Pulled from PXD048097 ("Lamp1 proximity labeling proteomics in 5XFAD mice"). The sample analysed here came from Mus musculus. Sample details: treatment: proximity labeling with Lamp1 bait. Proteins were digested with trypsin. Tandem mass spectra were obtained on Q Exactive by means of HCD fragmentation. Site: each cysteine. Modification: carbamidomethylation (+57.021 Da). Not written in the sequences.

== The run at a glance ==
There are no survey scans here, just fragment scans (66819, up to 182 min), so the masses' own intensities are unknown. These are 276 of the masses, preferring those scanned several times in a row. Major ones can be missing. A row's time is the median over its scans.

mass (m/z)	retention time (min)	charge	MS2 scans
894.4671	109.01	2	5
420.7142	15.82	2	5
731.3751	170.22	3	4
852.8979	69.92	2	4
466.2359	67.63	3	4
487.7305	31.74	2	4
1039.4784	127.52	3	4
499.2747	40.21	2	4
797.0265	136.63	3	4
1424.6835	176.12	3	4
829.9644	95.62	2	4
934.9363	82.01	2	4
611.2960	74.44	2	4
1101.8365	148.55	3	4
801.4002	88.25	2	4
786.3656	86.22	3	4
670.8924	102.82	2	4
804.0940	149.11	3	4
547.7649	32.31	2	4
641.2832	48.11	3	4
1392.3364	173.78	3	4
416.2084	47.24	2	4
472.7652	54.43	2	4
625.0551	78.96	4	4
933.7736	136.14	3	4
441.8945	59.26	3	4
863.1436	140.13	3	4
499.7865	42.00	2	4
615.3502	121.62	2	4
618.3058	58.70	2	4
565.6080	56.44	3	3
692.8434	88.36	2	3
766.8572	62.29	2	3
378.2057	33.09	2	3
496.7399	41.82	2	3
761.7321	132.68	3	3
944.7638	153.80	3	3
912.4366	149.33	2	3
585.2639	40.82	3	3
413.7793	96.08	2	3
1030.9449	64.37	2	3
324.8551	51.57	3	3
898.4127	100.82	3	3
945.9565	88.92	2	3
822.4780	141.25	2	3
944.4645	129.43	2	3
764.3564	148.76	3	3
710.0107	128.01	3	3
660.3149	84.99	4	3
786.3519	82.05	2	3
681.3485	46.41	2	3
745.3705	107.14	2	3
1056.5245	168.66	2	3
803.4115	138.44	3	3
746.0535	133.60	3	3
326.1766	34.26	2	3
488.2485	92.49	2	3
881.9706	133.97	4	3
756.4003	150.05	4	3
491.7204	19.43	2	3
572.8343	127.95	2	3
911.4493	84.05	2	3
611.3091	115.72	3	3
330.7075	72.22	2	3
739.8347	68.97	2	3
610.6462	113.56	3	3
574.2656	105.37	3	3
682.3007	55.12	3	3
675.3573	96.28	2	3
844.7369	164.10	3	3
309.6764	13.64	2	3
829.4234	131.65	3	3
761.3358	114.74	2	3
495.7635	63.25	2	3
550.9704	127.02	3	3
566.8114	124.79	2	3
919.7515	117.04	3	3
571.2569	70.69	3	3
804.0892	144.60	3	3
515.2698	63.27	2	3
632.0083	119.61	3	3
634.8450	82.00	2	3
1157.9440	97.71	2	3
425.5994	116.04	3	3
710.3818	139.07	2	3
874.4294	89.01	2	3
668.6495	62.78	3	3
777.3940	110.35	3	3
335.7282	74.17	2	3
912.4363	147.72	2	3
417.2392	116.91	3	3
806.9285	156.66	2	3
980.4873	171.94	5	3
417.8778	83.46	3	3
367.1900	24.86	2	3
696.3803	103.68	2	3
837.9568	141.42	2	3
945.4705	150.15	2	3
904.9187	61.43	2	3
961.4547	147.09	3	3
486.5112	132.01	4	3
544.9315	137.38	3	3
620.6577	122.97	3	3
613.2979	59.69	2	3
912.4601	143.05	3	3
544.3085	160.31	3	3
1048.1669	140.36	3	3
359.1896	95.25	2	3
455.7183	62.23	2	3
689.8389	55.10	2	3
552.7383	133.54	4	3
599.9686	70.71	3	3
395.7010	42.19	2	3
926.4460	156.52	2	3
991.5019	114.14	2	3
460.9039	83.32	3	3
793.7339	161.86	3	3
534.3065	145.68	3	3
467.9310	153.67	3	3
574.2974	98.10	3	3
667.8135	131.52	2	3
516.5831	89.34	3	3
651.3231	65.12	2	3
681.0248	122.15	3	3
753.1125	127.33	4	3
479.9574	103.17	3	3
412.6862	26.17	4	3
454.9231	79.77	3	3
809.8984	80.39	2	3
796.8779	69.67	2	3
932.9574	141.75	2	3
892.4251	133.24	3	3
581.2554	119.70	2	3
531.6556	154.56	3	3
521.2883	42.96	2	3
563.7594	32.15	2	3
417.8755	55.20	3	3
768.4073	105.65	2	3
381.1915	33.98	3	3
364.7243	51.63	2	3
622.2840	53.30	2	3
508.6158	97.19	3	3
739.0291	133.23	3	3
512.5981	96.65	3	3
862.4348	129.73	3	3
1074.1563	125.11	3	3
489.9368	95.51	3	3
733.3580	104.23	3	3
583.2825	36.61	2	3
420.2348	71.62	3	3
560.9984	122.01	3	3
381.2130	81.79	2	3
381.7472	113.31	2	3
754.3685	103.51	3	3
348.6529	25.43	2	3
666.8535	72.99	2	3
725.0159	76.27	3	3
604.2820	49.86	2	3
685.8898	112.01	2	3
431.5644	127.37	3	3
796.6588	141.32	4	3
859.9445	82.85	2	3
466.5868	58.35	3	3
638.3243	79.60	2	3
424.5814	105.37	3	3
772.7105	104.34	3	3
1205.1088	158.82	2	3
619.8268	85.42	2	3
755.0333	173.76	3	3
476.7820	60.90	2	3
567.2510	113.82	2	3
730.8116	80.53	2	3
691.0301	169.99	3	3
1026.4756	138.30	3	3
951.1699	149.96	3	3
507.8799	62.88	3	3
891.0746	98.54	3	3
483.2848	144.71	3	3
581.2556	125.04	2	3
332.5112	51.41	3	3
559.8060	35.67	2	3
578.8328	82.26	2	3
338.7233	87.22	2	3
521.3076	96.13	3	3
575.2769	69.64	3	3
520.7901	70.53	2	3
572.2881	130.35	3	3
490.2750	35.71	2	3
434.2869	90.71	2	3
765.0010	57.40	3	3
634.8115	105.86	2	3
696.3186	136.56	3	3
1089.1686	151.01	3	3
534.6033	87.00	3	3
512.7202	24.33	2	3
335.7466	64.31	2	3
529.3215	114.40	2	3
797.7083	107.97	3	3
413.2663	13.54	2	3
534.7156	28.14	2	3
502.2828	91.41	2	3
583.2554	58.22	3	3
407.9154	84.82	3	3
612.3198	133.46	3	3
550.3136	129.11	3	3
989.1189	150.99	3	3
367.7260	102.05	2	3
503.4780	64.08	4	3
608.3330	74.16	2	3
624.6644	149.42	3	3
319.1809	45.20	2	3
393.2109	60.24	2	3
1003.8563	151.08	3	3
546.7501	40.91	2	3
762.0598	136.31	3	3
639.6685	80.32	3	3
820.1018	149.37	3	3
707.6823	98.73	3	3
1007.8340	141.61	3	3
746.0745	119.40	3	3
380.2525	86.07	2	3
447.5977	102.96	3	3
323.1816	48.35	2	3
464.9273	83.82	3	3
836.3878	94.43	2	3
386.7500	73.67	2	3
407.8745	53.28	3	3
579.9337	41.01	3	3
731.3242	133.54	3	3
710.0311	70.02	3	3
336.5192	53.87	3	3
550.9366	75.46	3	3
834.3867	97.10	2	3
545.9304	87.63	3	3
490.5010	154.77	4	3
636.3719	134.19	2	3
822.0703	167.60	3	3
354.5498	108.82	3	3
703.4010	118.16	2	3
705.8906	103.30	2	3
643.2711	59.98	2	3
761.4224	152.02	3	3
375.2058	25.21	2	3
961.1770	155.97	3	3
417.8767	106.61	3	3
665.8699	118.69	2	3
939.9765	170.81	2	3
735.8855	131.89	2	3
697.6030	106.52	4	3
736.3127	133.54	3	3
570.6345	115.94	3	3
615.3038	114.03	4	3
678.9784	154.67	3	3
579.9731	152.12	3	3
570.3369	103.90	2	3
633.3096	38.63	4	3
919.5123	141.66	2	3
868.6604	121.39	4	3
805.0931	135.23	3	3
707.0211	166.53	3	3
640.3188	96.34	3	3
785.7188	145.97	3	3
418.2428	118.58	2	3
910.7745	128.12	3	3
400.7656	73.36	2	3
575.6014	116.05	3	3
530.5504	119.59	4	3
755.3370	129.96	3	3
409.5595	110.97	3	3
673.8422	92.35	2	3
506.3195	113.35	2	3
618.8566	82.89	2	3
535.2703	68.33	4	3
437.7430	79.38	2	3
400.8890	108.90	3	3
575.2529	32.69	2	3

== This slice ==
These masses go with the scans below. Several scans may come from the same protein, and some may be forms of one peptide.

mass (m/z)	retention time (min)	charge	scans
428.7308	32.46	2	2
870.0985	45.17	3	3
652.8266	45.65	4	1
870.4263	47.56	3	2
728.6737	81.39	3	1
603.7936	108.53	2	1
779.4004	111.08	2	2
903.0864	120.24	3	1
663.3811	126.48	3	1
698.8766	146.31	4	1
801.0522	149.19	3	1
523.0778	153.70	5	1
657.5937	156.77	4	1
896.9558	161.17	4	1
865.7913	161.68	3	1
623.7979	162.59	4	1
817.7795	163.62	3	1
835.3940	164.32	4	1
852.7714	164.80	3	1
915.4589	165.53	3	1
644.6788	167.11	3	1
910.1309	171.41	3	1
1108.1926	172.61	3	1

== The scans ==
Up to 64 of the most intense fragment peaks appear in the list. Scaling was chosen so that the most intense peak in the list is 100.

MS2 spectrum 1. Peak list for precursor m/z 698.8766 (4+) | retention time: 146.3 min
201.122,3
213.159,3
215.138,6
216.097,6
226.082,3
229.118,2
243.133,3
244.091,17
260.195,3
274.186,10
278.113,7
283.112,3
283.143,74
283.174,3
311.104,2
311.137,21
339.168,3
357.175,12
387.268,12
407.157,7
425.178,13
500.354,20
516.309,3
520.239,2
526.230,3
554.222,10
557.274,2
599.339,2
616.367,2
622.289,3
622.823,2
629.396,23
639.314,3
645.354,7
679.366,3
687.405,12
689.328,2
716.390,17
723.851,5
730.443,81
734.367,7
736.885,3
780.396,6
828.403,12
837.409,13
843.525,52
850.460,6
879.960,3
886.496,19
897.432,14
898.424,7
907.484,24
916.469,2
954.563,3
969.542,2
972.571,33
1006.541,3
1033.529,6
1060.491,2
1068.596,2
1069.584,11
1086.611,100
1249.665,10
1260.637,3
What each peak is: {"y2+ +LK": 260.195, "y5+ +QEV": 616.367, "y6+ +A": 687.405, "y7+ +Y": 850.460, "y8+ +G": 907.484, "y9+ +V": 1006.541, "b2+ +LS": 201.122, "b8+": 916.469, "b11++ +QSL": 622.823, "b12++ +L": 679.366, "b13++ +D": 736.885, "b16++ +GSG": 837.409, "y5-NH3+": 599.339, "b10-H2O++": 557.274, "b16-H2O++": 828.403}
Candidate: LSAQIHEHQSLLDGSGLVGYAQEVLK
ID confidence: 90%
Competing matches: none
From: Tripartite motif-containing protein 46 (Trim46, Q7TNM2)

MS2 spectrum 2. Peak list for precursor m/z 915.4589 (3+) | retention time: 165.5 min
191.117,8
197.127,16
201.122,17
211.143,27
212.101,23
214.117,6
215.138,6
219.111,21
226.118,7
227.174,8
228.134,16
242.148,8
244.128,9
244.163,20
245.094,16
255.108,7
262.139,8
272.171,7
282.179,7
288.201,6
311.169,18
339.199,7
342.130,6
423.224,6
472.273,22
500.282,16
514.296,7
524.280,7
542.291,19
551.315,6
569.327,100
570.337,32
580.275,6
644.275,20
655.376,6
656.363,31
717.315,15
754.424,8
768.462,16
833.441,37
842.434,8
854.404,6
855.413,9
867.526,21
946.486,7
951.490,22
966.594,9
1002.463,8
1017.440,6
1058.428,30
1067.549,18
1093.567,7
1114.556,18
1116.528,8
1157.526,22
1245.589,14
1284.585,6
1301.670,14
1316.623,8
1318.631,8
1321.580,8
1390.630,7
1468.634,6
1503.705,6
What each peak is: {"y2+ +DK": 262.139, "y4+ +PL": 472.273, "y5+ +P": 569.327, "y6+ +S": 656.363, "y7+ +W": 842.434, "y8+ +C": 1002.463, "y11+ +GMM": 1321.580, "b3+ +SGV": 244.128, "b7+": 542.291, "b8+ +L": 655.376, "b9+ +L": 768.462, "b10+ +V": 867.526, "b11+ +V": 966.594, "y5-H2O+": 551.315, "b3-H2O+": 226.118, "b7-H2O+": 524.280, "a7+": 514.296, "internal-GVA": 228.134, "internal-VPN": 311.169, "internal-PPLD": 423.224}
Candidate: SGVAGGILLVVPNVM(ox)GMMCWSPPLDK
ID confidence: 85%
Competing matches: SGVAGGILLVVPNVMGM(ox)MCWSPPLDK (confidence 5%); SGVAGGILLVVPNVMGMM(ox)CWSPPLDK (confidence 5%)
The fragments leave the site open.
From: Glutaminase kidney isoform, mitochondrial (Gls, D3Z7P3)

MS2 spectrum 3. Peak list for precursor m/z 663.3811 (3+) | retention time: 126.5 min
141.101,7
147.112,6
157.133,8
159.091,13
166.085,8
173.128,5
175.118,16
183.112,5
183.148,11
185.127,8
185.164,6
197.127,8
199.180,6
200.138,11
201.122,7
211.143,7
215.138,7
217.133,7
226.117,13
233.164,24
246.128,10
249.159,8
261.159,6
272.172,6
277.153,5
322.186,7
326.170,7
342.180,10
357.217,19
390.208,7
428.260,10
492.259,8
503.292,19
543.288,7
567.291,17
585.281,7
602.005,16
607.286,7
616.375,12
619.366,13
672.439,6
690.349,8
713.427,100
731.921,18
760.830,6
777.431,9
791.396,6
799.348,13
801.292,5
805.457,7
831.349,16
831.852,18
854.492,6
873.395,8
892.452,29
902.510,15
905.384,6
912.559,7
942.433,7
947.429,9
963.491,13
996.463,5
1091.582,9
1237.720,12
What each peak is: {"y1+ +R": 175.118, "y3+ +SQ": 390.208, "y4+ +L": 503.292, "y5+ +L": 616.375, "y6+ +P": 713.427, "y6++": 357.217, "y8+ +AK": 912.559, "y11+ +PLD": 1237.720, "y11++": 619.366, "y13++ +PQ": 731.921, "y14++ +F": 805.457, "y16++ +PP": 902.510, "y16+++": 602.005, "b2+ +IA": 185.127, "a2+": 157.133, "internal-PLD": 326.170, "internal-PPF": 342.180, "internal-PPFPQ": 567.291}
Candidate: IAPPFPQPLDAKPLLSQR
ID confidence: 99%
Competing matches: none
From: Leucine-rich repeat-containing protein 7 (Lrrc7, Q80TE7)

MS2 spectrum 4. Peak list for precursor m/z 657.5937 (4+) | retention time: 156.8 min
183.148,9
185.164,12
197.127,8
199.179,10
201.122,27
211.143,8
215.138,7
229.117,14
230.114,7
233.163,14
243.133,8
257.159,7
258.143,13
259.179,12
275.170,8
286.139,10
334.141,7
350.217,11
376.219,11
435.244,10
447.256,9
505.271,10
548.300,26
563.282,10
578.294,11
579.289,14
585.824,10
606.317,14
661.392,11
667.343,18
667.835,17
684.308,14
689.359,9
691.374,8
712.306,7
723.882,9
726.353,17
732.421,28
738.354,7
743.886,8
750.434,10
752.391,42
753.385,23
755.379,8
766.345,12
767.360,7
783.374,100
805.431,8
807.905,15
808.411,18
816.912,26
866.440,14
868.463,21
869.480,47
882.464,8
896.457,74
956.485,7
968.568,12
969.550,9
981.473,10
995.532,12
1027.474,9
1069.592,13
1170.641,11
What each peak is: {"y2+ +QK": 275.170, "y3+ +T": 376.219, "y4+ +A": 447.256, "y5+ +T": 548.300, "y6+ +I": 661.392, "y7+ +A": 732.421, "y8+ +H": 869.480, "y8++": 435.244, "y10+ +TV": 1069.592, "y11+ +T": 1170.641, "y11++": 585.824, "y12++ +M(diox)": 667.343, "y13++ +L": 723.882, "y14++ +G": 752.391, "y15++ +E": 816.912, "y16++ +V": 866.440, "b3+ +VIH": 350.217, "b5+ +DN": 579.289, "b6+ +F": 726.353, "b7+ +G": 783.374, "b8+ +I": 896.457, "b9+ +V": 995.532, "y2-H2O+": 257.159, "y2-NH3+": 258.143, "y14-NH3++": 743.886, "y15-H2O++": 807.905, "b7-NH3+": 766.345, "a2+": 185.164, "a7+": 755.379, "a8+": 868.463, "internal-IT-H2O": 197.127, "internal-TV": 201.122, "internal-IT": 215.138, "internal-VE": 229.117, "internal-TQ": 230.114, "internal-VEG": 286.139, "internal-GLM(diox)": 334.141, "y15-H2O++ isotope": 808.411}
Candidate: VIHDNFGIVEGLM(diox)TTVHAITATQK
ID confidence: 90%
Competing matches: none
From: Glyceraldehyde-3-phosphate dehydrogenase (Gapdh, P16858)

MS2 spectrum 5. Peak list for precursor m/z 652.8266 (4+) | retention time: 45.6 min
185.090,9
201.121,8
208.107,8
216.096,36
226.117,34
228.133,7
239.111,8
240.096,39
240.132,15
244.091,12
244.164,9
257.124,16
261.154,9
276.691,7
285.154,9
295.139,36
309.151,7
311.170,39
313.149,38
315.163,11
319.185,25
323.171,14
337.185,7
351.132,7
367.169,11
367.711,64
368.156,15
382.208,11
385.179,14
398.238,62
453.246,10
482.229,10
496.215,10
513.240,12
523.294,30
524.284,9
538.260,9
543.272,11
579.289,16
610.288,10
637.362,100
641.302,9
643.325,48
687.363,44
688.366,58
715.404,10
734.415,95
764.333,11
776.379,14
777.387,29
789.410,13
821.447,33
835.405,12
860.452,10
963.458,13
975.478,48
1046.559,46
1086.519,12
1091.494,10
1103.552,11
What each peak is: {"y2+ +PK": 244.164, "y4+ +PG": 398.238, "y7+ +PAA": 637.362, "y7++": 319.185, "y8+ +P": 734.415, "y8++": 367.711, "y9+ +S": 821.447, "y12+ +PGA": 1046.559, "b3+ +GGT": 216.096, "b4+ +P": 313.149, "b6+ +PQ": 538.260, "y14-NH3++": 643.325, "b4-H2O+": 295.139, "a4+": 285.154, "internal-SP": 185.090, "internal-PQ": 226.117, "internal-PAA": 240.132, "internal-QQ": 257.124, "internal-PPQ": 323.171, "internal-PPAA": 337.185, "internal-QQQ": 385.179, "internal-QQQQ": 513.240, "internal-PPQQQ": 579.289, "internal-PQQQQ": 610.288}
Candidate: GGTPPQQQQQQQQQPGASPPAAPGPK
ID confidence: 90%
Competing matches: none
From: Glutaminase kidney isoform, mitochondrial (Gls, D3Z7P3)

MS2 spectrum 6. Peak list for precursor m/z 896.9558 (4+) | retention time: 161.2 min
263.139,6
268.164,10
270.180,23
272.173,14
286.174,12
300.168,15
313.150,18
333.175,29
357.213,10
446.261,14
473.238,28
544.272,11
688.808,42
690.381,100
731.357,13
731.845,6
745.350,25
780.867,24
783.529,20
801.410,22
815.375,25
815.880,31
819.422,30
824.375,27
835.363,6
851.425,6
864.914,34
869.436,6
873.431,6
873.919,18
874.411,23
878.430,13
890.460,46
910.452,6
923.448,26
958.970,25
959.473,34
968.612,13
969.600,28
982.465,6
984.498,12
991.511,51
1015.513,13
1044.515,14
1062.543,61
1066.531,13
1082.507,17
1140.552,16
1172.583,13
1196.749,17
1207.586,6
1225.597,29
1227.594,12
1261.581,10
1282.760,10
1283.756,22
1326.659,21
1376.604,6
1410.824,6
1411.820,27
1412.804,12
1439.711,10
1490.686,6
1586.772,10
What each peak is: {"y3+ +DAK": 333.175, "y4+ +I": 446.261, "y6+ +PF": 690.381, "y7+ +E": 819.422, "y8+ +A": 890.460, "y9+ +T": 991.511, "y10+ +A": 1062.543, "y11+ +Y": 1225.597, "y12+ +T": 1326.659, "b10+": 1261.581, "b11+ +D": 1376.604, "b11++": 688.808, "b12++ +I": 745.350, "b13++ +A": 780.867, "b15++ +SV": 873.919, "b16++ +V": 923.448, "b17++ +A": 958.970, "b18++ +L": 1015.513, "y7-H2O+": 801.410, "y8-NH3+": 873.431, "y11-H2O+": 1207.586, "b14-H2O++": 815.375, "b15-H2O++": 864.914, "internal-SVV-H2O": 268.164, "internal-VVA": 270.180, "internal-SVV": 286.174, "internal-KVE": 357.213, "internal-PFID": 473.238, "internal-PFIDA": 544.272, "b14-H2O++ isotope": 815.880, "b17++ isotope": 959.473}
Candidate: VKVEN(deam)HYDFQDIASVVALTQTYATAEPFIDAK
ID confidence: 55%
Competing matches: VKVENHYDFQ(deam)DIASVVALTQTYATAEPFIDAK (confidence 35%)
The fragments leave the site open.
From: Synapsin-2 (Syn2, Q64332)

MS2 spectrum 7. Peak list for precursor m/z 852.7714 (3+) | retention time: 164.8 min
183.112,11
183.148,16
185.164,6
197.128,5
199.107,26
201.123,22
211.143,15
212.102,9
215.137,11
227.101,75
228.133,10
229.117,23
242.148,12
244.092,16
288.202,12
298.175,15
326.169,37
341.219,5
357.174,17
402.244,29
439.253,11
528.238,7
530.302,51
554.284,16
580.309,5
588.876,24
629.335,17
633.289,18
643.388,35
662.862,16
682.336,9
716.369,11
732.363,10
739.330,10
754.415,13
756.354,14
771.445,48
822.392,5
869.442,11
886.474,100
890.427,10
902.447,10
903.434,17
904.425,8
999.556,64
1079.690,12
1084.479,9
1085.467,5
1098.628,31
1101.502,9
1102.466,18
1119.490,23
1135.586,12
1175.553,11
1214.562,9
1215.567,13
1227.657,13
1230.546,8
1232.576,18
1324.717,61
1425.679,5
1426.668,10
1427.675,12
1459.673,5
What each peak is: {"y2+ +LR": 288.202, "y3+ +N": 402.244, "y4+ +Q": 530.302, "y5+ +I": 643.388, "y6+ +Q": 771.445, "y7+ +D": 886.474, "y8+ +L": 999.556, "y9+ +V": 1098.628, "y10+ +E": 1227.657, "y11+ +P": 1324.717, "y11++": 662.862, "b2+ +LD": 229.117, "b7+": 756.354, "b10+ +FSE": 1119.490, "b11+ +L": 1232.576, "y6-NH3+": 754.415, "y7-NH3+": 869.442, "b7-NH3+": 739.330, "b10-NH3+": 1102.466, "b11-H2O+": 1214.562, "a2+": 201.123, "internal-LP-CO": 183.148, "internal-PE-CO": 199.107, "internal-LP": 211.143, "internal-PE": 227.101, "internal-NL": 228.133, "internal-QI": 242.148, "internal-NE": 244.092, "internal-PEV": 326.169, "internal-LDQ": 357.174, "internal-LPEV": 439.253, "internal-PEVLD": 554.284, "internal-PEVLDQ": 682.336, "b11-H2O+ isotope": 1215.567}
Candidate: LDLGNNEFSELPEVLDQIQNLR
ID confidence: 99%
Competing matches: none
From: Leucine-rich repeat-containing protein 7 (Lrrc7, Q80TE7)

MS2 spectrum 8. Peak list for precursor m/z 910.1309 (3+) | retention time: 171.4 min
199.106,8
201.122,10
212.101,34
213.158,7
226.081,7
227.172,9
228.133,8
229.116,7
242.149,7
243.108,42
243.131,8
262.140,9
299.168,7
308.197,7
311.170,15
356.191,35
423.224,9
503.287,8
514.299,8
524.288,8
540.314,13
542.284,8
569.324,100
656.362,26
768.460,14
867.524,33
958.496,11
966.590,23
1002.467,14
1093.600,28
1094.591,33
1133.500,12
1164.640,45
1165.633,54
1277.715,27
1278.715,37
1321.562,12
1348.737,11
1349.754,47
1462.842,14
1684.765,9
Compared with scan 2, the neutral mass is about 15.98 Da lighter. Shared peaks include that scan's b9+, b10+, b11+, y2+, y5+, y6+, y8+ and y11+.
What each peak is: {"y2+ +DK": 262.140, "y5+ +PPL": 569.324, "y6+ +S": 656.362, "y8+ +CW": 1002.467, "y9+ +M": 1133.500, "y11+ +GM": 1321.562, "b7+": 542.284, "b9+ +LL": 768.460, "b10+ +V": 867.524, "b11+ +V": 966.590, "b7-H2O+": 524.288, "internal-GVA": 228.133, "internal-AGGI": 299.168, "internal-PPL": 308.197, "internal-VPN": 311.170, "internal-PPLD": 423.224}
Candidate: SGVAGGILLVVPNVMGMMCWSPPLDK
ID confidence: 90%
Competing matches: none
From: Glutaminase kidney isoform, mitochondrial (Gls, D3Z7P3)

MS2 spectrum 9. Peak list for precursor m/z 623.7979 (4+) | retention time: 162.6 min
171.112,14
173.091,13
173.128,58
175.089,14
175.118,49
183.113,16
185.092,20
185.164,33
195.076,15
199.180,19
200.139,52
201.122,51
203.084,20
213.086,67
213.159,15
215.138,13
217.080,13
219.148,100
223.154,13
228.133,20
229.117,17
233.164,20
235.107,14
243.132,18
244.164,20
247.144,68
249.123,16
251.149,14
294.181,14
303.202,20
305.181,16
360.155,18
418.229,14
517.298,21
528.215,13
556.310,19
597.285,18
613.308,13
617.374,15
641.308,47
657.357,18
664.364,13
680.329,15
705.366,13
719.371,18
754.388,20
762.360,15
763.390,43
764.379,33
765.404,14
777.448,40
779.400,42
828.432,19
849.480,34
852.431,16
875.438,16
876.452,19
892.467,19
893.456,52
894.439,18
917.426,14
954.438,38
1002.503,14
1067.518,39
What each peak is: {"y3+ +SAK": 305.181, "y5+ +YE": 597.285, "y8+ +DEL": 954.438, "y9+ +I": 1067.518, "b2+ +FV": 247.144, "b6+": 719.371, "y2-H2O+": 200.139, "y2-NH3+": 201.122, "a2+": 219.148, "internal-PDF": 360.155}
Candidate: FVIPDFM(ox)SFTSHIDELYESAK
ID confidence: 90%
Competing matches: none
From: Glutaminase kidney isoform, mitochondrial (Gls, D3Z7P3)

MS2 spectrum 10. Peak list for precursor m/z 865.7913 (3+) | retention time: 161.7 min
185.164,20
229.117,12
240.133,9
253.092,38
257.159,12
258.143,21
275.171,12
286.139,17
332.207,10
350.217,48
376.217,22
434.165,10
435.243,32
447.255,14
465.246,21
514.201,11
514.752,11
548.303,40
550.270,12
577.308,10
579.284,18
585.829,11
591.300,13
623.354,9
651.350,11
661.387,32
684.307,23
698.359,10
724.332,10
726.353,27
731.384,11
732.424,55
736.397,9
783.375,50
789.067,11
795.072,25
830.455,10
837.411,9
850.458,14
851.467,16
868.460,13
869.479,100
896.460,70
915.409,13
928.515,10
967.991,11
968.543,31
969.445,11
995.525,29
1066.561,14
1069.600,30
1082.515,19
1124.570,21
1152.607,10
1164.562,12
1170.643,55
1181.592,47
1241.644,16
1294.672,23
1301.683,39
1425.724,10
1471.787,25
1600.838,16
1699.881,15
Relative to scan 4, the neutral mass is about 31.99 Da lighter. The peaks in common include scan 4's y5+, y6+, y7+, y8+, y8++, y10+, y11+ and y11++. Shifted by that mass, divided by the ion's charge: that scan's y12++ to 651.350, y14++ to 736.397, y16++ to 850.458.
What each peak is: {"y2+ +QK": 275.171, "y3+ +T": 376.217, "y4+ +A": 447.255, "y5+ +T": 548.303, "y6+ +I": 661.387, "y7+ +A": 732.424, "y8+ +H": 869.479, "y8++": 435.243, "y9+ +V": 968.543, "y10+ +T": 1069.600, "y11+ +T": 1170.643, "y11++": 585.829, "y12+ +M": 1301.683, "y12++": 651.350, "y14+ +GL": 1471.787, "y14++": 736.397, "y15+ +E": 1600.838, "y16+ +V": 1699.881, "y16++": 850.458, "y22+++": 795.072, "b3+ +VIH": 350.217, "b4+ +D": 465.246, "b5+ +N": 579.284, "b6+ +F": 726.353, "b7+ +G": 783.375, "b8+ +I": 896.460, "b9+ +V": 995.525, "b10+ +E": 1124.570, "b11+ +G": 1181.592, "b11++": 591.300, "b12+ +L": 1294.672, "b13+ +M": 1425.724, "b18++": 967.991, "y2-H2O+": 257.159, "y2-NH3+": 258.143, "y8-H2O+": 851.467, "y11-NH3++": 577.308, "b3-H2O+": 332.207, "b11-NH3+": 1164.562, "a2+": 185.164, "a6+": 698.359, "a8+": 868.460, "internal-VE": 229.117, "internal-HD": 253.092, "internal-VEG": 286.139, "internal-DNFG": 434.165, "internal-HDNF": 514.201}
Candidate: VIHDNFGIVEGLMTTVHAITATQK
ID confidence: 99%
Competing matches: none
From: Glyceraldehyde-3-phosphate dehydrogenase (Gapdh, P16858)

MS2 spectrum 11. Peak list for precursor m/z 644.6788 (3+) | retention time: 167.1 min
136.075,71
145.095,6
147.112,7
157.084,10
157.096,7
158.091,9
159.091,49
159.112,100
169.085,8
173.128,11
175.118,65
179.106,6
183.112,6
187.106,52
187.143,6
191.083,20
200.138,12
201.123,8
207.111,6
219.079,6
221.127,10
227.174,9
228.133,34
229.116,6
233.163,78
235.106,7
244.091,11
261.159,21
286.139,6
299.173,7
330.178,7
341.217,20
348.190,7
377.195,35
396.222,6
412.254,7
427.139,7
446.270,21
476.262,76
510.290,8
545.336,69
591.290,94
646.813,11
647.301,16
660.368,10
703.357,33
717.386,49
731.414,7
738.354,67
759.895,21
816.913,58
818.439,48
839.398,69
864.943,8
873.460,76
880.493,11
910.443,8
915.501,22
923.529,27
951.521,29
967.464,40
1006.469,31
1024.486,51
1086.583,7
What each peak is: no ion series assigned
Candidate: unassigned

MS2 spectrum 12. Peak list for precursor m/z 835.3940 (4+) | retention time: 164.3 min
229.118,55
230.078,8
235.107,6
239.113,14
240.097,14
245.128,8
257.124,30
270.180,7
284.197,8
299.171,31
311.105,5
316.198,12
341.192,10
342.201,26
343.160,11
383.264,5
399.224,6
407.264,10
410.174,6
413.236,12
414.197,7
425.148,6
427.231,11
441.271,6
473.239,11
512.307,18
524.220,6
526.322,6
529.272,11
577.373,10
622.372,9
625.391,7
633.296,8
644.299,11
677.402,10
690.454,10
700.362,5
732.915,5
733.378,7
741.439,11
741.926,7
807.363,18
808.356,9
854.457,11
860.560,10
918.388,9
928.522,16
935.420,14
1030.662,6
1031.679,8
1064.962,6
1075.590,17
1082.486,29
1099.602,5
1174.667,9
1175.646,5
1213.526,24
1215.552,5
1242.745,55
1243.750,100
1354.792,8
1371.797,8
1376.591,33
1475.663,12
What each peak is: {"y3+ +HGK": 341.192, "y5+ +ST": 529.272, "y6+ +D": 644.299, "y7+ +Y": 807.363, "y8+ +Q": 935.420, "y9+ +F": 1082.486, "y10+ +M": 1213.526, "y11+ +Y": 1376.591, "y12+ +V": 1475.663, "b2+ +VE": 229.118, "b3+ +I": 342.201, "b4+ +V": 441.271, "b5+ +A": 512.307, "b6+ +I": 625.391, "b8+ +ND": 854.457, "y8-NH3+": 918.388, "internal-IVA": 284.197, "internal-IND": 343.160, "internal-YM(ox)V": 410.174, "internal-EIVA": 413.236, "internal-AIND": 414.197, "internal-NYM(ox)": 425.148, "internal-DPFI": 473.239, "internal-NYM(ox)V": 524.220, "internal-PFIDLN": 700.362}
Candidate: VEIVAINDPFIDLNYM(ox)VYMFQYDSTHGK
ID confidence: 90%
Competing matches: none
From: Glyceraldehyde-3-phosphate dehydrogenase (Gapdh, P16858)
Probably mixed in: AVQQPDGLAVLGIFLK, charge 2, m/z 834.99; its peaks: b3+ 299.171, y3+ 407.264, b4+ 427.231, y5+ 577.373, y6+ 690.454, y8+ 860.560, y10+ 1030.662, y12+ 1242.745

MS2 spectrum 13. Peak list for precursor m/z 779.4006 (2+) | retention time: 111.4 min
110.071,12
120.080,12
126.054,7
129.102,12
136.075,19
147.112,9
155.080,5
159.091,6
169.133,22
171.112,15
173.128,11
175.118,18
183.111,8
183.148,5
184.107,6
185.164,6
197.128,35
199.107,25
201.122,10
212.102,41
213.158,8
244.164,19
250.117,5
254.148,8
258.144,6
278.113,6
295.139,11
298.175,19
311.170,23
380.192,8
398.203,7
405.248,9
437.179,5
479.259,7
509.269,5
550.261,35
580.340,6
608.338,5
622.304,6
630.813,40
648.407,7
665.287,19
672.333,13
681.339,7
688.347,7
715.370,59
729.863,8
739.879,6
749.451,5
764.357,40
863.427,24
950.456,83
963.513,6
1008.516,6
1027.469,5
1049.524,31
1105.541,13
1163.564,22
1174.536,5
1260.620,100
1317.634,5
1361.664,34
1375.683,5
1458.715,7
What each peak is: no ion series assigned
Candidate: none found

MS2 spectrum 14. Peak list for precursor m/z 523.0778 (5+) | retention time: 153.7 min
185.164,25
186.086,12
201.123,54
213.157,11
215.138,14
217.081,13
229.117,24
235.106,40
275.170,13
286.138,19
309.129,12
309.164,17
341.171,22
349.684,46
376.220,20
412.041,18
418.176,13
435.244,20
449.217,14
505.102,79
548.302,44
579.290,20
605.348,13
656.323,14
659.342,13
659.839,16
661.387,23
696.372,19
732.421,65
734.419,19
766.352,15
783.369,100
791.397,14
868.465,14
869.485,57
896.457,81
Compared with scan 10, this peptide measures about 16.00 Da heavier. Shared peaks include that scan's b8+, y2+, y3+, y5+, y6+, y7+, y8+ and y8++. Moved by the same mass, divided by the ion's charge: that scan's y12++ to 659.342.
What each peak is: {"y2+ +QK": 275.170, "y3+ +T": 376.220, "y5+ +TA": 548.302, "y6+ +I": 661.387, "y7+ +A": 732.421, "y8+ +H": 869.485, "y8++": 435.244, "y12++": 659.342, "b2+ +VI": 213.157, "b5+ +HDN": 579.290, "b7+ +FG": 783.369, "b8+ +I": 896.457, "b7-NH3+": 766.352, "a2+": 185.164, "a8+": 868.465, "internal-TV": 201.123, "internal-IT": 215.138, "internal-VE": 229.117, "internal-VEG": 286.138, "y12++ isotope": 659.839}
Candidate: VIHDNFGIVEGLM(ox)TTVHAITATQK
ID confidence: 90%
Competing matches: none
From: Glyceraldehyde-3-phosphate dehydrogenase (Gapdh, P16858)

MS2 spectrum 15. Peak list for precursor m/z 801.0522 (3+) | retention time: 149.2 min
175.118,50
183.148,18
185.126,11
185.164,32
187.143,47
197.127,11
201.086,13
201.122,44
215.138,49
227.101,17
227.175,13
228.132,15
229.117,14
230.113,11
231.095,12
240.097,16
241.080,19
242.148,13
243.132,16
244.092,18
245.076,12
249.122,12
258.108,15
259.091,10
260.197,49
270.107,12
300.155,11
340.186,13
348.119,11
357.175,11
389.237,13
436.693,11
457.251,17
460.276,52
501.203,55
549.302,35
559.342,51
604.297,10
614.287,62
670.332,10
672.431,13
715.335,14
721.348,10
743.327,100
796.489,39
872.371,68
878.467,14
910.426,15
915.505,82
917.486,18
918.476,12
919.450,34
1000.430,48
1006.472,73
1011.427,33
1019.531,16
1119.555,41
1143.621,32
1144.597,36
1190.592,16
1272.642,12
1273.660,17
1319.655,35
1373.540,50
What each peak is: {"y2+ +IK": 260.197, "y3+ +E": 389.237, "y4+ +A": 460.276, "y5+ +V": 559.342, "y6+ +I": 672.431, "y8+ +DQ": 915.505, "y10+ +DI": 1143.621, "b5+": 501.203, "b6+ +L": 614.287, "b7+ +E": 743.327, "b8+ +E": 872.371, "b8++": 436.693, "b9+ +Q": 1000.430, "b12+ +EED": 1373.540, "a7+": 715.335, "internal-VAE": 300.155, "internal-IDQ": 357.175}
Candidate: RGDGDLEEQEEDIDQIVAEIK
ID confidence: 99%
Competing matches: none
From: Amyloid-beta A4 precursor protein-binding family A member 2 (Apba2, P98084)

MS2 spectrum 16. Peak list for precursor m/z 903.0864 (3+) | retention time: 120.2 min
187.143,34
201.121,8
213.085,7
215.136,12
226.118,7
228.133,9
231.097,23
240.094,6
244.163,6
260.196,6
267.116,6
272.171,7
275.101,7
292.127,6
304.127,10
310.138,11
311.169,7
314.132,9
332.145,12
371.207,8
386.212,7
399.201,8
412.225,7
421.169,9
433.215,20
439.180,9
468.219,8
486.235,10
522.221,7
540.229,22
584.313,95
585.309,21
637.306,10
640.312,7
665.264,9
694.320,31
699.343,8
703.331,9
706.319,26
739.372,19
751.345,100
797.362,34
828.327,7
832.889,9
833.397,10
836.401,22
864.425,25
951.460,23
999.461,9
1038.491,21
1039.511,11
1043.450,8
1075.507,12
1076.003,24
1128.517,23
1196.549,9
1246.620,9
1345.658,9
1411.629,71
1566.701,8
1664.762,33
What each peak is: {"y3+ +PNR": 386.212, "y5+ +PT": 584.313, "y6+ +D": 699.343, "y7+ +H": 836.401, "y8+ +Y": 999.461, "y9+ +E": 1128.517, "y11+ +PW": 1411.629, "y11++": 706.319, "y14+ +PGV": 1664.762, "y14++": 832.889, "y19++": 1075.507, "b10+": 1043.450, "b3-H2O+": 310.138, "b4-H2O+": 439.180, "b5-H2O+": 540.229, "internal-DPT": 314.132, "internal-TET": 332.145, "internal-PGPF": 399.201, "internal-PGPFS": 486.235, "internal-PWEYHD": 828.327, "y14++ isotope": 833.397, "y19++ isotope": 1076.003}
Candidate: EPTETPGPFSPGVPWEYHDPTPNR
ID confidence: 90%
Competing matches: none
From: Leucine-rich repeat-containing protein 7 (Lrrc7, Q80TE7)
Probably mixed in: GGGGSFGYSYGGGSGGGFSASSLGGGFGGGSR, charge 3, m/z 902.39; its peaks: y5+ 433.215, y7+ 637.306, y8+ 694.320, y9+ 751.345, y10+ 864.425, y11+ 951.460, y12+ 1038.491

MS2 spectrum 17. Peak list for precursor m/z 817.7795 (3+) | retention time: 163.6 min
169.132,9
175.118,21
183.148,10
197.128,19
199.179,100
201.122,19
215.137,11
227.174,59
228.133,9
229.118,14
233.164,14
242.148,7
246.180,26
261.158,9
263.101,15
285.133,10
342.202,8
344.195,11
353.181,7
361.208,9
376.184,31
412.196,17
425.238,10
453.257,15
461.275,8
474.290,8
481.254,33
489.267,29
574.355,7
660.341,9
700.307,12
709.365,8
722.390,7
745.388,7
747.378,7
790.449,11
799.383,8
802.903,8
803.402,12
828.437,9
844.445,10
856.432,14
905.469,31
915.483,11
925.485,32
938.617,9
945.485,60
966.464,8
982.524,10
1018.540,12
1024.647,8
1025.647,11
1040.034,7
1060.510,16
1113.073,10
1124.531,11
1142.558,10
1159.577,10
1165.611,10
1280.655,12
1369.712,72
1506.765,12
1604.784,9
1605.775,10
What each peak is: {"y2+ +VK": 246.180, "y3+ +D": 361.208, "y4+ +L": 474.290, "y7+ +SGE": 747.378, "y9+ +PT": 945.485, "y10+ +D": 1060.510, "y11+ +V": 1159.577, "y13+ +PL": 1369.712, "y14+ +H": 1506.765, "y17++ +PVF": 925.485, "y20++ +FDI": 1113.073, "b2+ +LL": 227.174, "b4+ +FD": 489.267, "y11-NH3+": 1142.558, "a2+": 199.179, "a4+": 461.275, "internal-PV-CO": 169.132, "internal-PV": 197.128, "internal-DI-CO": 201.122, "internal-DI": 229.118, "internal-LF-CO": 233.164, "internal-LF": 261.158, "internal-FD": 263.101, "internal-FH": 285.133, "internal-PVF": 344.195, "internal-LFD": 376.184, "internal-DIPV": 425.238, "internal-PVFH": 481.254}
Candidate: LLFDIPVFHPLVDPTSGELDVK
ID confidence: 99%
Competing matches: none
From: AKT-interacting protein (Aktip, Q64362)

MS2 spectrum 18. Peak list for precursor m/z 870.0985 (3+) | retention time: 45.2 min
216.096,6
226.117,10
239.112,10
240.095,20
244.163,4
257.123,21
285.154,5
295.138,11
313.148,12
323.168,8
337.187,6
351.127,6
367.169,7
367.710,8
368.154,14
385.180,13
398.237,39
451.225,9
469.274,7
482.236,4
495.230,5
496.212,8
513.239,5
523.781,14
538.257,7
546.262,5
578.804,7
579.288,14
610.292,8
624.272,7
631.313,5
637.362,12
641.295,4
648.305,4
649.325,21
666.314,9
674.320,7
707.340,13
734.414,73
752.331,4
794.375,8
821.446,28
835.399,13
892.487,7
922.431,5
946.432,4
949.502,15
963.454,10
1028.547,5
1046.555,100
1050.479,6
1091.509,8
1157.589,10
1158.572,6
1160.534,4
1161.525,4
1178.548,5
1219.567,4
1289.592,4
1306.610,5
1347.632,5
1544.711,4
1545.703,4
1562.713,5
Same neutral mass as scan 5, at another charge and at about the same time. The peaks in common include scan 5's b6+, y2+, y4+, y7+, y8+, y8++, y9+ and y12+.
What each peak is: {"y2+ +PK": 244.163, "y4+ +PG": 398.237, "y5+ +A": 469.274, "y7+ +PA": 637.362, "y8+ +P": 734.414, "y8++": 367.710, "y9+ +S": 821.446, "y10+ +A": 892.487, "y11+ +G": 949.502, "y12+ +P": 1046.555, "y12++": 523.781, "b3+ +GGT": 216.096, "b4+ +P": 313.148, "b6+ +PQ": 538.257, "b7+ +Q": 666.314, "b8+ +Q": 794.375, "b9+ +Q": 922.431, "b10+ +Q": 1050.479, "b11+ +Q": 1178.548, "b12+ +Q": 1306.610, "b14+ +QQ": 1562.713, "y12-H2O+": 1028.547, "y13-NH3+": 1157.589, "y13-H2O++": 578.804, "b4-H2O+": 295.138, "b7-H2O+": 648.305, "b11-H2O+": 1160.534, "b11-NH3+": 1161.525, "b14-H2O+": 1544.711, "b14-NH3+": 1545.703, "a4+": 285.154, "internal-PQ": 226.117, "internal-QQ": 257.123, "internal-PPQ": 323.168, "internal-PPAA": 337.187, "internal-QQQ": 385.180, "internal-PPQQ": 451.225, "internal-PQQQ": 482.236, "internal-QQQQ": 513.239, "internal-PPQQQ": 579.288, "internal-PQQQQ": 610.292, "internal-PPQQQQ": 707.340}
Candidate: GGTPPQQQQQQQQQPGASPPAAPGPK
ID confidence: 99%
Competing matches: none
From: Glutaminase kidney isoform, mitochondrial (Gls, D3Z7P3)

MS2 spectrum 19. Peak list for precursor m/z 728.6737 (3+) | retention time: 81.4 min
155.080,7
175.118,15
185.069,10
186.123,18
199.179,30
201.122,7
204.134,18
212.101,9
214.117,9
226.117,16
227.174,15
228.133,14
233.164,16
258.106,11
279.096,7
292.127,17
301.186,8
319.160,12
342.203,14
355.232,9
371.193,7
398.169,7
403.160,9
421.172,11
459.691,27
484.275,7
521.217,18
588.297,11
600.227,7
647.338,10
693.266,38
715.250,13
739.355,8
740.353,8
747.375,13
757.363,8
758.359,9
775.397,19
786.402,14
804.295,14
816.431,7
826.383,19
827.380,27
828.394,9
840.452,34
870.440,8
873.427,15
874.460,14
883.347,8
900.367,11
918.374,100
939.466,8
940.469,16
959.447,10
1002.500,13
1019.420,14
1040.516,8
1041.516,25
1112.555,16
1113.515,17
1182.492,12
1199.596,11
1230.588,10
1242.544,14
What each peak is: {"y2+ +GK": 204.134, "y3+ +D": 319.160, "y5+ +SD": 521.217, "y7+ +GD": 693.266, "y9+ +PQ": 918.374, "y9++": 459.691, "y10+ +T": 1019.420, "y11+ +Y": 1182.492, "b2+ +IL": 227.174, "b3+ +Q": 355.232, "b4+ +E": 484.275, "b5+ +Y": 647.338, "b6+ +Q": 775.397, "b7+ +V": 874.460, "y2-H2O+": 186.123, "y8-NH3+": 804.295, "y9-H2O+": 900.367, "a2+": 199.179, "internal-PQ": 226.117, "internal-QV": 228.133, "internal-QE": 258.106, "internal-YQ": 292.127, "internal-LQE": 371.193, "internal-QEY-H2O": 403.160, "internal-QEY": 421.172, "internal-PQGDSD": 600.227}
Candidate: ILQEYQVQYTPQGDSDDGK
ID confidence: 99%
Competing matches: none
From: Glutaminase kidney isoform, mitochondrial (Gls, D3Z7P3)

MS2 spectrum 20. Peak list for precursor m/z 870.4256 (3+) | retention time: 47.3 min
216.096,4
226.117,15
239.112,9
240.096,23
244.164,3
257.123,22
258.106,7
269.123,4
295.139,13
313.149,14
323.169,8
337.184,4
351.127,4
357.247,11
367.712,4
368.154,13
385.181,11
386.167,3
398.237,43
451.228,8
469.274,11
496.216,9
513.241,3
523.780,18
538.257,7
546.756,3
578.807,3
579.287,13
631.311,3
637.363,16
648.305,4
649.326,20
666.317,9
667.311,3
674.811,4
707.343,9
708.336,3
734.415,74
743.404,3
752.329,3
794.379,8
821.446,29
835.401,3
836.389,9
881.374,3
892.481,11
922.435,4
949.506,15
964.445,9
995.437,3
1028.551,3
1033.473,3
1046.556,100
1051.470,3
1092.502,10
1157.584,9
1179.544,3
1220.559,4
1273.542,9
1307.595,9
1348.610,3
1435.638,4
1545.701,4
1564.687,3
Compared with scan 5, this peptide measures about 0.98 Da heavier. Recurring here: that scan's b6+, y2+, y4+, y7+, y8+, y8++, y9+ and y12+.
What each peak is: {"y2+ +PK": 244.164, "y4+ +PG": 398.237, "y5+ +A": 469.274, "y7+ +PA": 637.363, "y8+ +P": 734.415, "y8++": 367.712, "y9+ +S": 821.446, "y10+ +A": 892.481, "y11+ +G": 949.506, "y12+ +P": 1046.556, "y12++": 523.780, "b3+ +GGT": 216.096, "b4+ +P": 313.149, "b6+ +PQ": 538.257, "b7+ +Q": 666.317, "b8+ +Q": 794.379, "b9+ +Q": 922.435, "b10+ +Q(deam)": 1051.470, "b11+ +Q": 1179.544, "b12+ +Q": 1307.595, "b13+ +Q": 1435.638, "y12-H2O+": 1028.551, "y13-NH3+": 1157.584, "y13-H2O++": 578.807, "y17-H2O++": 835.401, "b4-H2O+": 295.139, "b7-H2O+": 648.305, "b10-H2O+": 1033.473, "b14-H2O+": 1545.701, "internal-PQ": 226.117, "internal-QQ": 257.123, "internal-QQ(deam)": 258.106, "internal-PPQ": 323.169, "internal-PPAA": 337.184, "internal-QQQ": 385.181, "internal-QQQ(deam)": 386.167, "internal-PPQQ": 451.228, "internal-QQQQ": 513.241, "internal-PPQQQ": 579.287, "internal-PPQQQQ": 707.343}
Candidate: GGTPPQQQQQ(deam)QQQQPGASPPAAPGPK
ID confidence: 80%
Competing matches: GGTPPQQQQQQ(deam)QQQPGASPPAAPGPK (confidence 10%)
The fragments leave the site open.
From: Glutaminase kidney isoform, mitochondrial (Gls, D3Z7P3)

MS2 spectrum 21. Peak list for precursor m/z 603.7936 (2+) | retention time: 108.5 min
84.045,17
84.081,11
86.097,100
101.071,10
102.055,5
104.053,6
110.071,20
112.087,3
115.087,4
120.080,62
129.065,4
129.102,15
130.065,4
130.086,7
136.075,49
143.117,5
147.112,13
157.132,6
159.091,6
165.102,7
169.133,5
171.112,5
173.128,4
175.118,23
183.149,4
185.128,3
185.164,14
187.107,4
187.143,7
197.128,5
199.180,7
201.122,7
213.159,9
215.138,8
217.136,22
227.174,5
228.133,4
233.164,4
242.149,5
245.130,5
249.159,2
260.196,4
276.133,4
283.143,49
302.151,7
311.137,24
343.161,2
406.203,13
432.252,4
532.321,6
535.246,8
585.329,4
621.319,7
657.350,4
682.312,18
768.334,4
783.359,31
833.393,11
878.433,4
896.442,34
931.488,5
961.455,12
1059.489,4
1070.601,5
What each peak is: {"y1+ +R": 175.118, "y4+ +GSS": 406.203, "y5+ +E": 535.246, "y6+ +F": 682.312, "y7+ +T": 783.359, "y8+ +L": 896.442, "b2+ +FY": 311.137, "y8-H2O+": 878.433, "a2+": 283.143, "internal-LT-CO": 187.143, "internal-LT-H2O": 197.128, "internal-LT": 215.138, "Imm-E-H2O": 84.045, "Imm-L/I": 86.097, "Imm-E": 102.055, "Imm-R-NH3": 112.087, "Imm-F": 120.080, "Imm-Y": 136.075}
Candidate: FYLTFEGSSR
ID confidence: 99%
Competing matches: none
From: Isoform 6 of SH3-containing GRB2-like protein 3-interacting protein 1 (Sgip1, Q8VD37-6) (or a close relative)

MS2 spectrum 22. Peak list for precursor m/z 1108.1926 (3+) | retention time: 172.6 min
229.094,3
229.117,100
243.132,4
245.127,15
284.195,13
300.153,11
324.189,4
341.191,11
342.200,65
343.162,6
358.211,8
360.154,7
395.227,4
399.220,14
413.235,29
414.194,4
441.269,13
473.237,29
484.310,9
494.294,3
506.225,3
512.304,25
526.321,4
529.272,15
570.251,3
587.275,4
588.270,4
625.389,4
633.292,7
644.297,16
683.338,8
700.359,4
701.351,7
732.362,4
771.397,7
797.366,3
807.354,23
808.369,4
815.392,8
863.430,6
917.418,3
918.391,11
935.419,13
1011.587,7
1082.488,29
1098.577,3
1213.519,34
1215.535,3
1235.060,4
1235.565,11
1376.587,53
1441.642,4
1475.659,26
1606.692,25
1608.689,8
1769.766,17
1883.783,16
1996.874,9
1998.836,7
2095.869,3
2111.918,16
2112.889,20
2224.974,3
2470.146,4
Compared with scan 12, the neutral mass is about 15.99 Da lighter. Shared peaks include scan 12's y5+, y6+, y7+, y8+, y9+, y10+, y11+ and y12+.
What each peak is: {"y3+ +HGK": 341.191, "y5+ +ST": 529.272, "y6+ +D": 644.297, "y7+ +Y": 807.354, "y8+ +Q": 935.419, "y9+ +F": 1082.488, "y10+ +M": 1213.519, "y11+ +Y": 1376.587, "y12+ +V": 1475.659, "y13+ +M": 1606.692, "y14+ +Y": 1769.766, "y15+ +N": 1883.783, "y16+ +L": 1996.874, "y17+ +D": 2111.918, "y18+ +I": 2224.974, "y20++ +PF": 1235.060, "y24++": 1441.642, "b2+ +VE": 229.117, "b3+ +I": 342.200, "b4+ +V": 441.269, "b5+ +A": 512.304, "b6+ +I": 625.389, "b10+": 1098.577, "y8-H2O+": 917.418, "y8-NH3+": 918.391, "b3-H2O+": 324.189, "b5-H2O+": 494.294, "a5+": 484.310, "internal-EI": 243.132, "internal-PF": 245.127, "internal-IVA": 284.195, "internal-IND": 343.162, "internal-PFI": 358.211, "internal-DPF": 360.154, "internal-EIVA": 413.235, "internal-AIND": 414.194, "internal-DPFI": 473.237, "internal-DLNY": 506.225, "internal-PFIDLN": 700.359, "y20++ isotope": 1235.565}
Candidate: VEIVAINDPFIDLNYMVYMFQYDSTHGK
ID confidence: 90%
Competing matches: none
From: Glyceraldehyde-3-phosphate dehydrogenase (Gapdh, P16858)

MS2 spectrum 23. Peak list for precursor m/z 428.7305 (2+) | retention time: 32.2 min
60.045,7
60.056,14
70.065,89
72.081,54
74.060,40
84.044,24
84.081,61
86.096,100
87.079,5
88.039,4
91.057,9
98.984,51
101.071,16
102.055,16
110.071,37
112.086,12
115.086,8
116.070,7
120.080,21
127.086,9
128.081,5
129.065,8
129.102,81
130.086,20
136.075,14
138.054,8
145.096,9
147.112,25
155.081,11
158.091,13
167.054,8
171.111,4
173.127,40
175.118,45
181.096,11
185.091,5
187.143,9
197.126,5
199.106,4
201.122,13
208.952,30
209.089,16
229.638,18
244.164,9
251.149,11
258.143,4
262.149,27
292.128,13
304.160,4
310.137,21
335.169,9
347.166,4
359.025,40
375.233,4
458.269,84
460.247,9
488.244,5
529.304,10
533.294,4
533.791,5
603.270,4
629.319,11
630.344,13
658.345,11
What each peak is: {"y1+ +K": 147.112, "y2+ +P": 244.164, "y4+ +ER": 529.304, "y5+ +E": 658.345, "b2+ +TP": 199.106, "y1-H2O+": 129.102, "y1-NH3+": 130.086, "b2-H2O+": 181.096, "b3-H2O+": 310.137, "b6-NH3++": 347.166, "a1+": 74.060, "a2+": 171.111, "Imm-P": 70.065, "Imm-E-H2O": 84.044, "Imm-K-NH3": 84.081, "Imm-E": 102.055, "Imm-R-NH3": 112.086}
Candidate: TPEERPK
ID confidence: 50%
Competing matches: EPTAPVSR (confidence 25%)
Another sequence also explains some of the peaks.
From: Amyloid-beta A4 precursor protein-binding family A member 2 (Apba2, P98084) (or a close relative), if the peptide is right

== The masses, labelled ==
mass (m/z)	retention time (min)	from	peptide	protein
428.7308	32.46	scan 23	TPEERPK (uncertain)	Apba2 (or a close relative), if the peptide is right
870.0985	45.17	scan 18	GGTPPQQQQQQQQQPGASPPAAPGPK	Gls
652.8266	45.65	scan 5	GGTPPQQQQQQQQQPGASPPAAPGPK	Gls
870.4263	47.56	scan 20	GGTPPQQQQQ(deam)QQQQPGASPPAAPGPK (site uncertain)	Gls
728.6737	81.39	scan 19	ILQEYQVQYTPQGDSDDGK	Gls
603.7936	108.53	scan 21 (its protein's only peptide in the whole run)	FYLTFEGSSR	Sgip1 (or a close relative) (rests on one peptide)
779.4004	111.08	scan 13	unlabelled	-
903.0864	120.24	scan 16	EPTETPGPFSPGVPWEYHDPTPNR	Lrrc7
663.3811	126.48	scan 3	IAPPFPQPLDAKPLLSQR	Lrrc7
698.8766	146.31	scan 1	LSAQIHEHQSLLDGSGLVGYAQEVLK	Trim46
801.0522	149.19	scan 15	RGDGDLEEQEEDIDQIVAEIK	Apba2
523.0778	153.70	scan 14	VIHDNFGIVEGLM(ox)TTVHAITATQK	Gapdh
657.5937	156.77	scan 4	VIHDNFGIVEGLM(diox)TTVHAITATQK	Gapdh
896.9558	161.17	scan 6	VKVEN(deam)HYDFQDIASVVALTQTYATAEPFIDAK (site uncertain)	Syn2
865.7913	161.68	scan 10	VIHDNFGIVEGLMTTVHAITATQK	Gapdh
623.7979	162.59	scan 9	FVIPDFM(ox)SFTSHIDELYESAK	Gls
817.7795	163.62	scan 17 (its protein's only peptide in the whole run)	LLFDIPVFHPLVDPTSGELDVK	Aktip (rests on one peptide)
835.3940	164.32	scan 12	VEIVAINDPFIDLNYM(ox)VYMFQYDSTHGK	Gapdh
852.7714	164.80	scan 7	LDLGNNEFSELPEVLDQIQNLR	Lrrc7
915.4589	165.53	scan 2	SGVAGGILLVVPNVM(ox)GMMCWSPPLDK (site uncertain)	Gls
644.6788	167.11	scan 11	unlabelled	-
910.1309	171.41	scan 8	SGVAGGILLVVPNVMGMMCWSPPLDK	Gls
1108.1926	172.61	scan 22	VEIVAINDPFIDLNYMVYMFQYDSTHGK	Gapdh

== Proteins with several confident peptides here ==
- Scans 2, 5, 8, 9, 18, 19 and 20: 4 peptides of Glutaminase kidney isoform, mitochondrial (Gls, D3Z7P3). These scans cover residues 86-111, 224-244, 487-512 and 643-661 of its 674 residues.
- Scans 3, 7 and 16: 3 peptides of Leucine-rich repeat-containing protein 7 (Lrrc7, Q80TE7). These scans cover residues 189-210, 726-743 and 880-903 of its 1490 residues.
- Scans 4, 10, 12, 14 and 22: 2 peptides of Glyceraldehyde-3-phosphate dehydrogenase (Gapdh, P16858). These scans cover residues 26-53 and 161-184 of its 333 residues.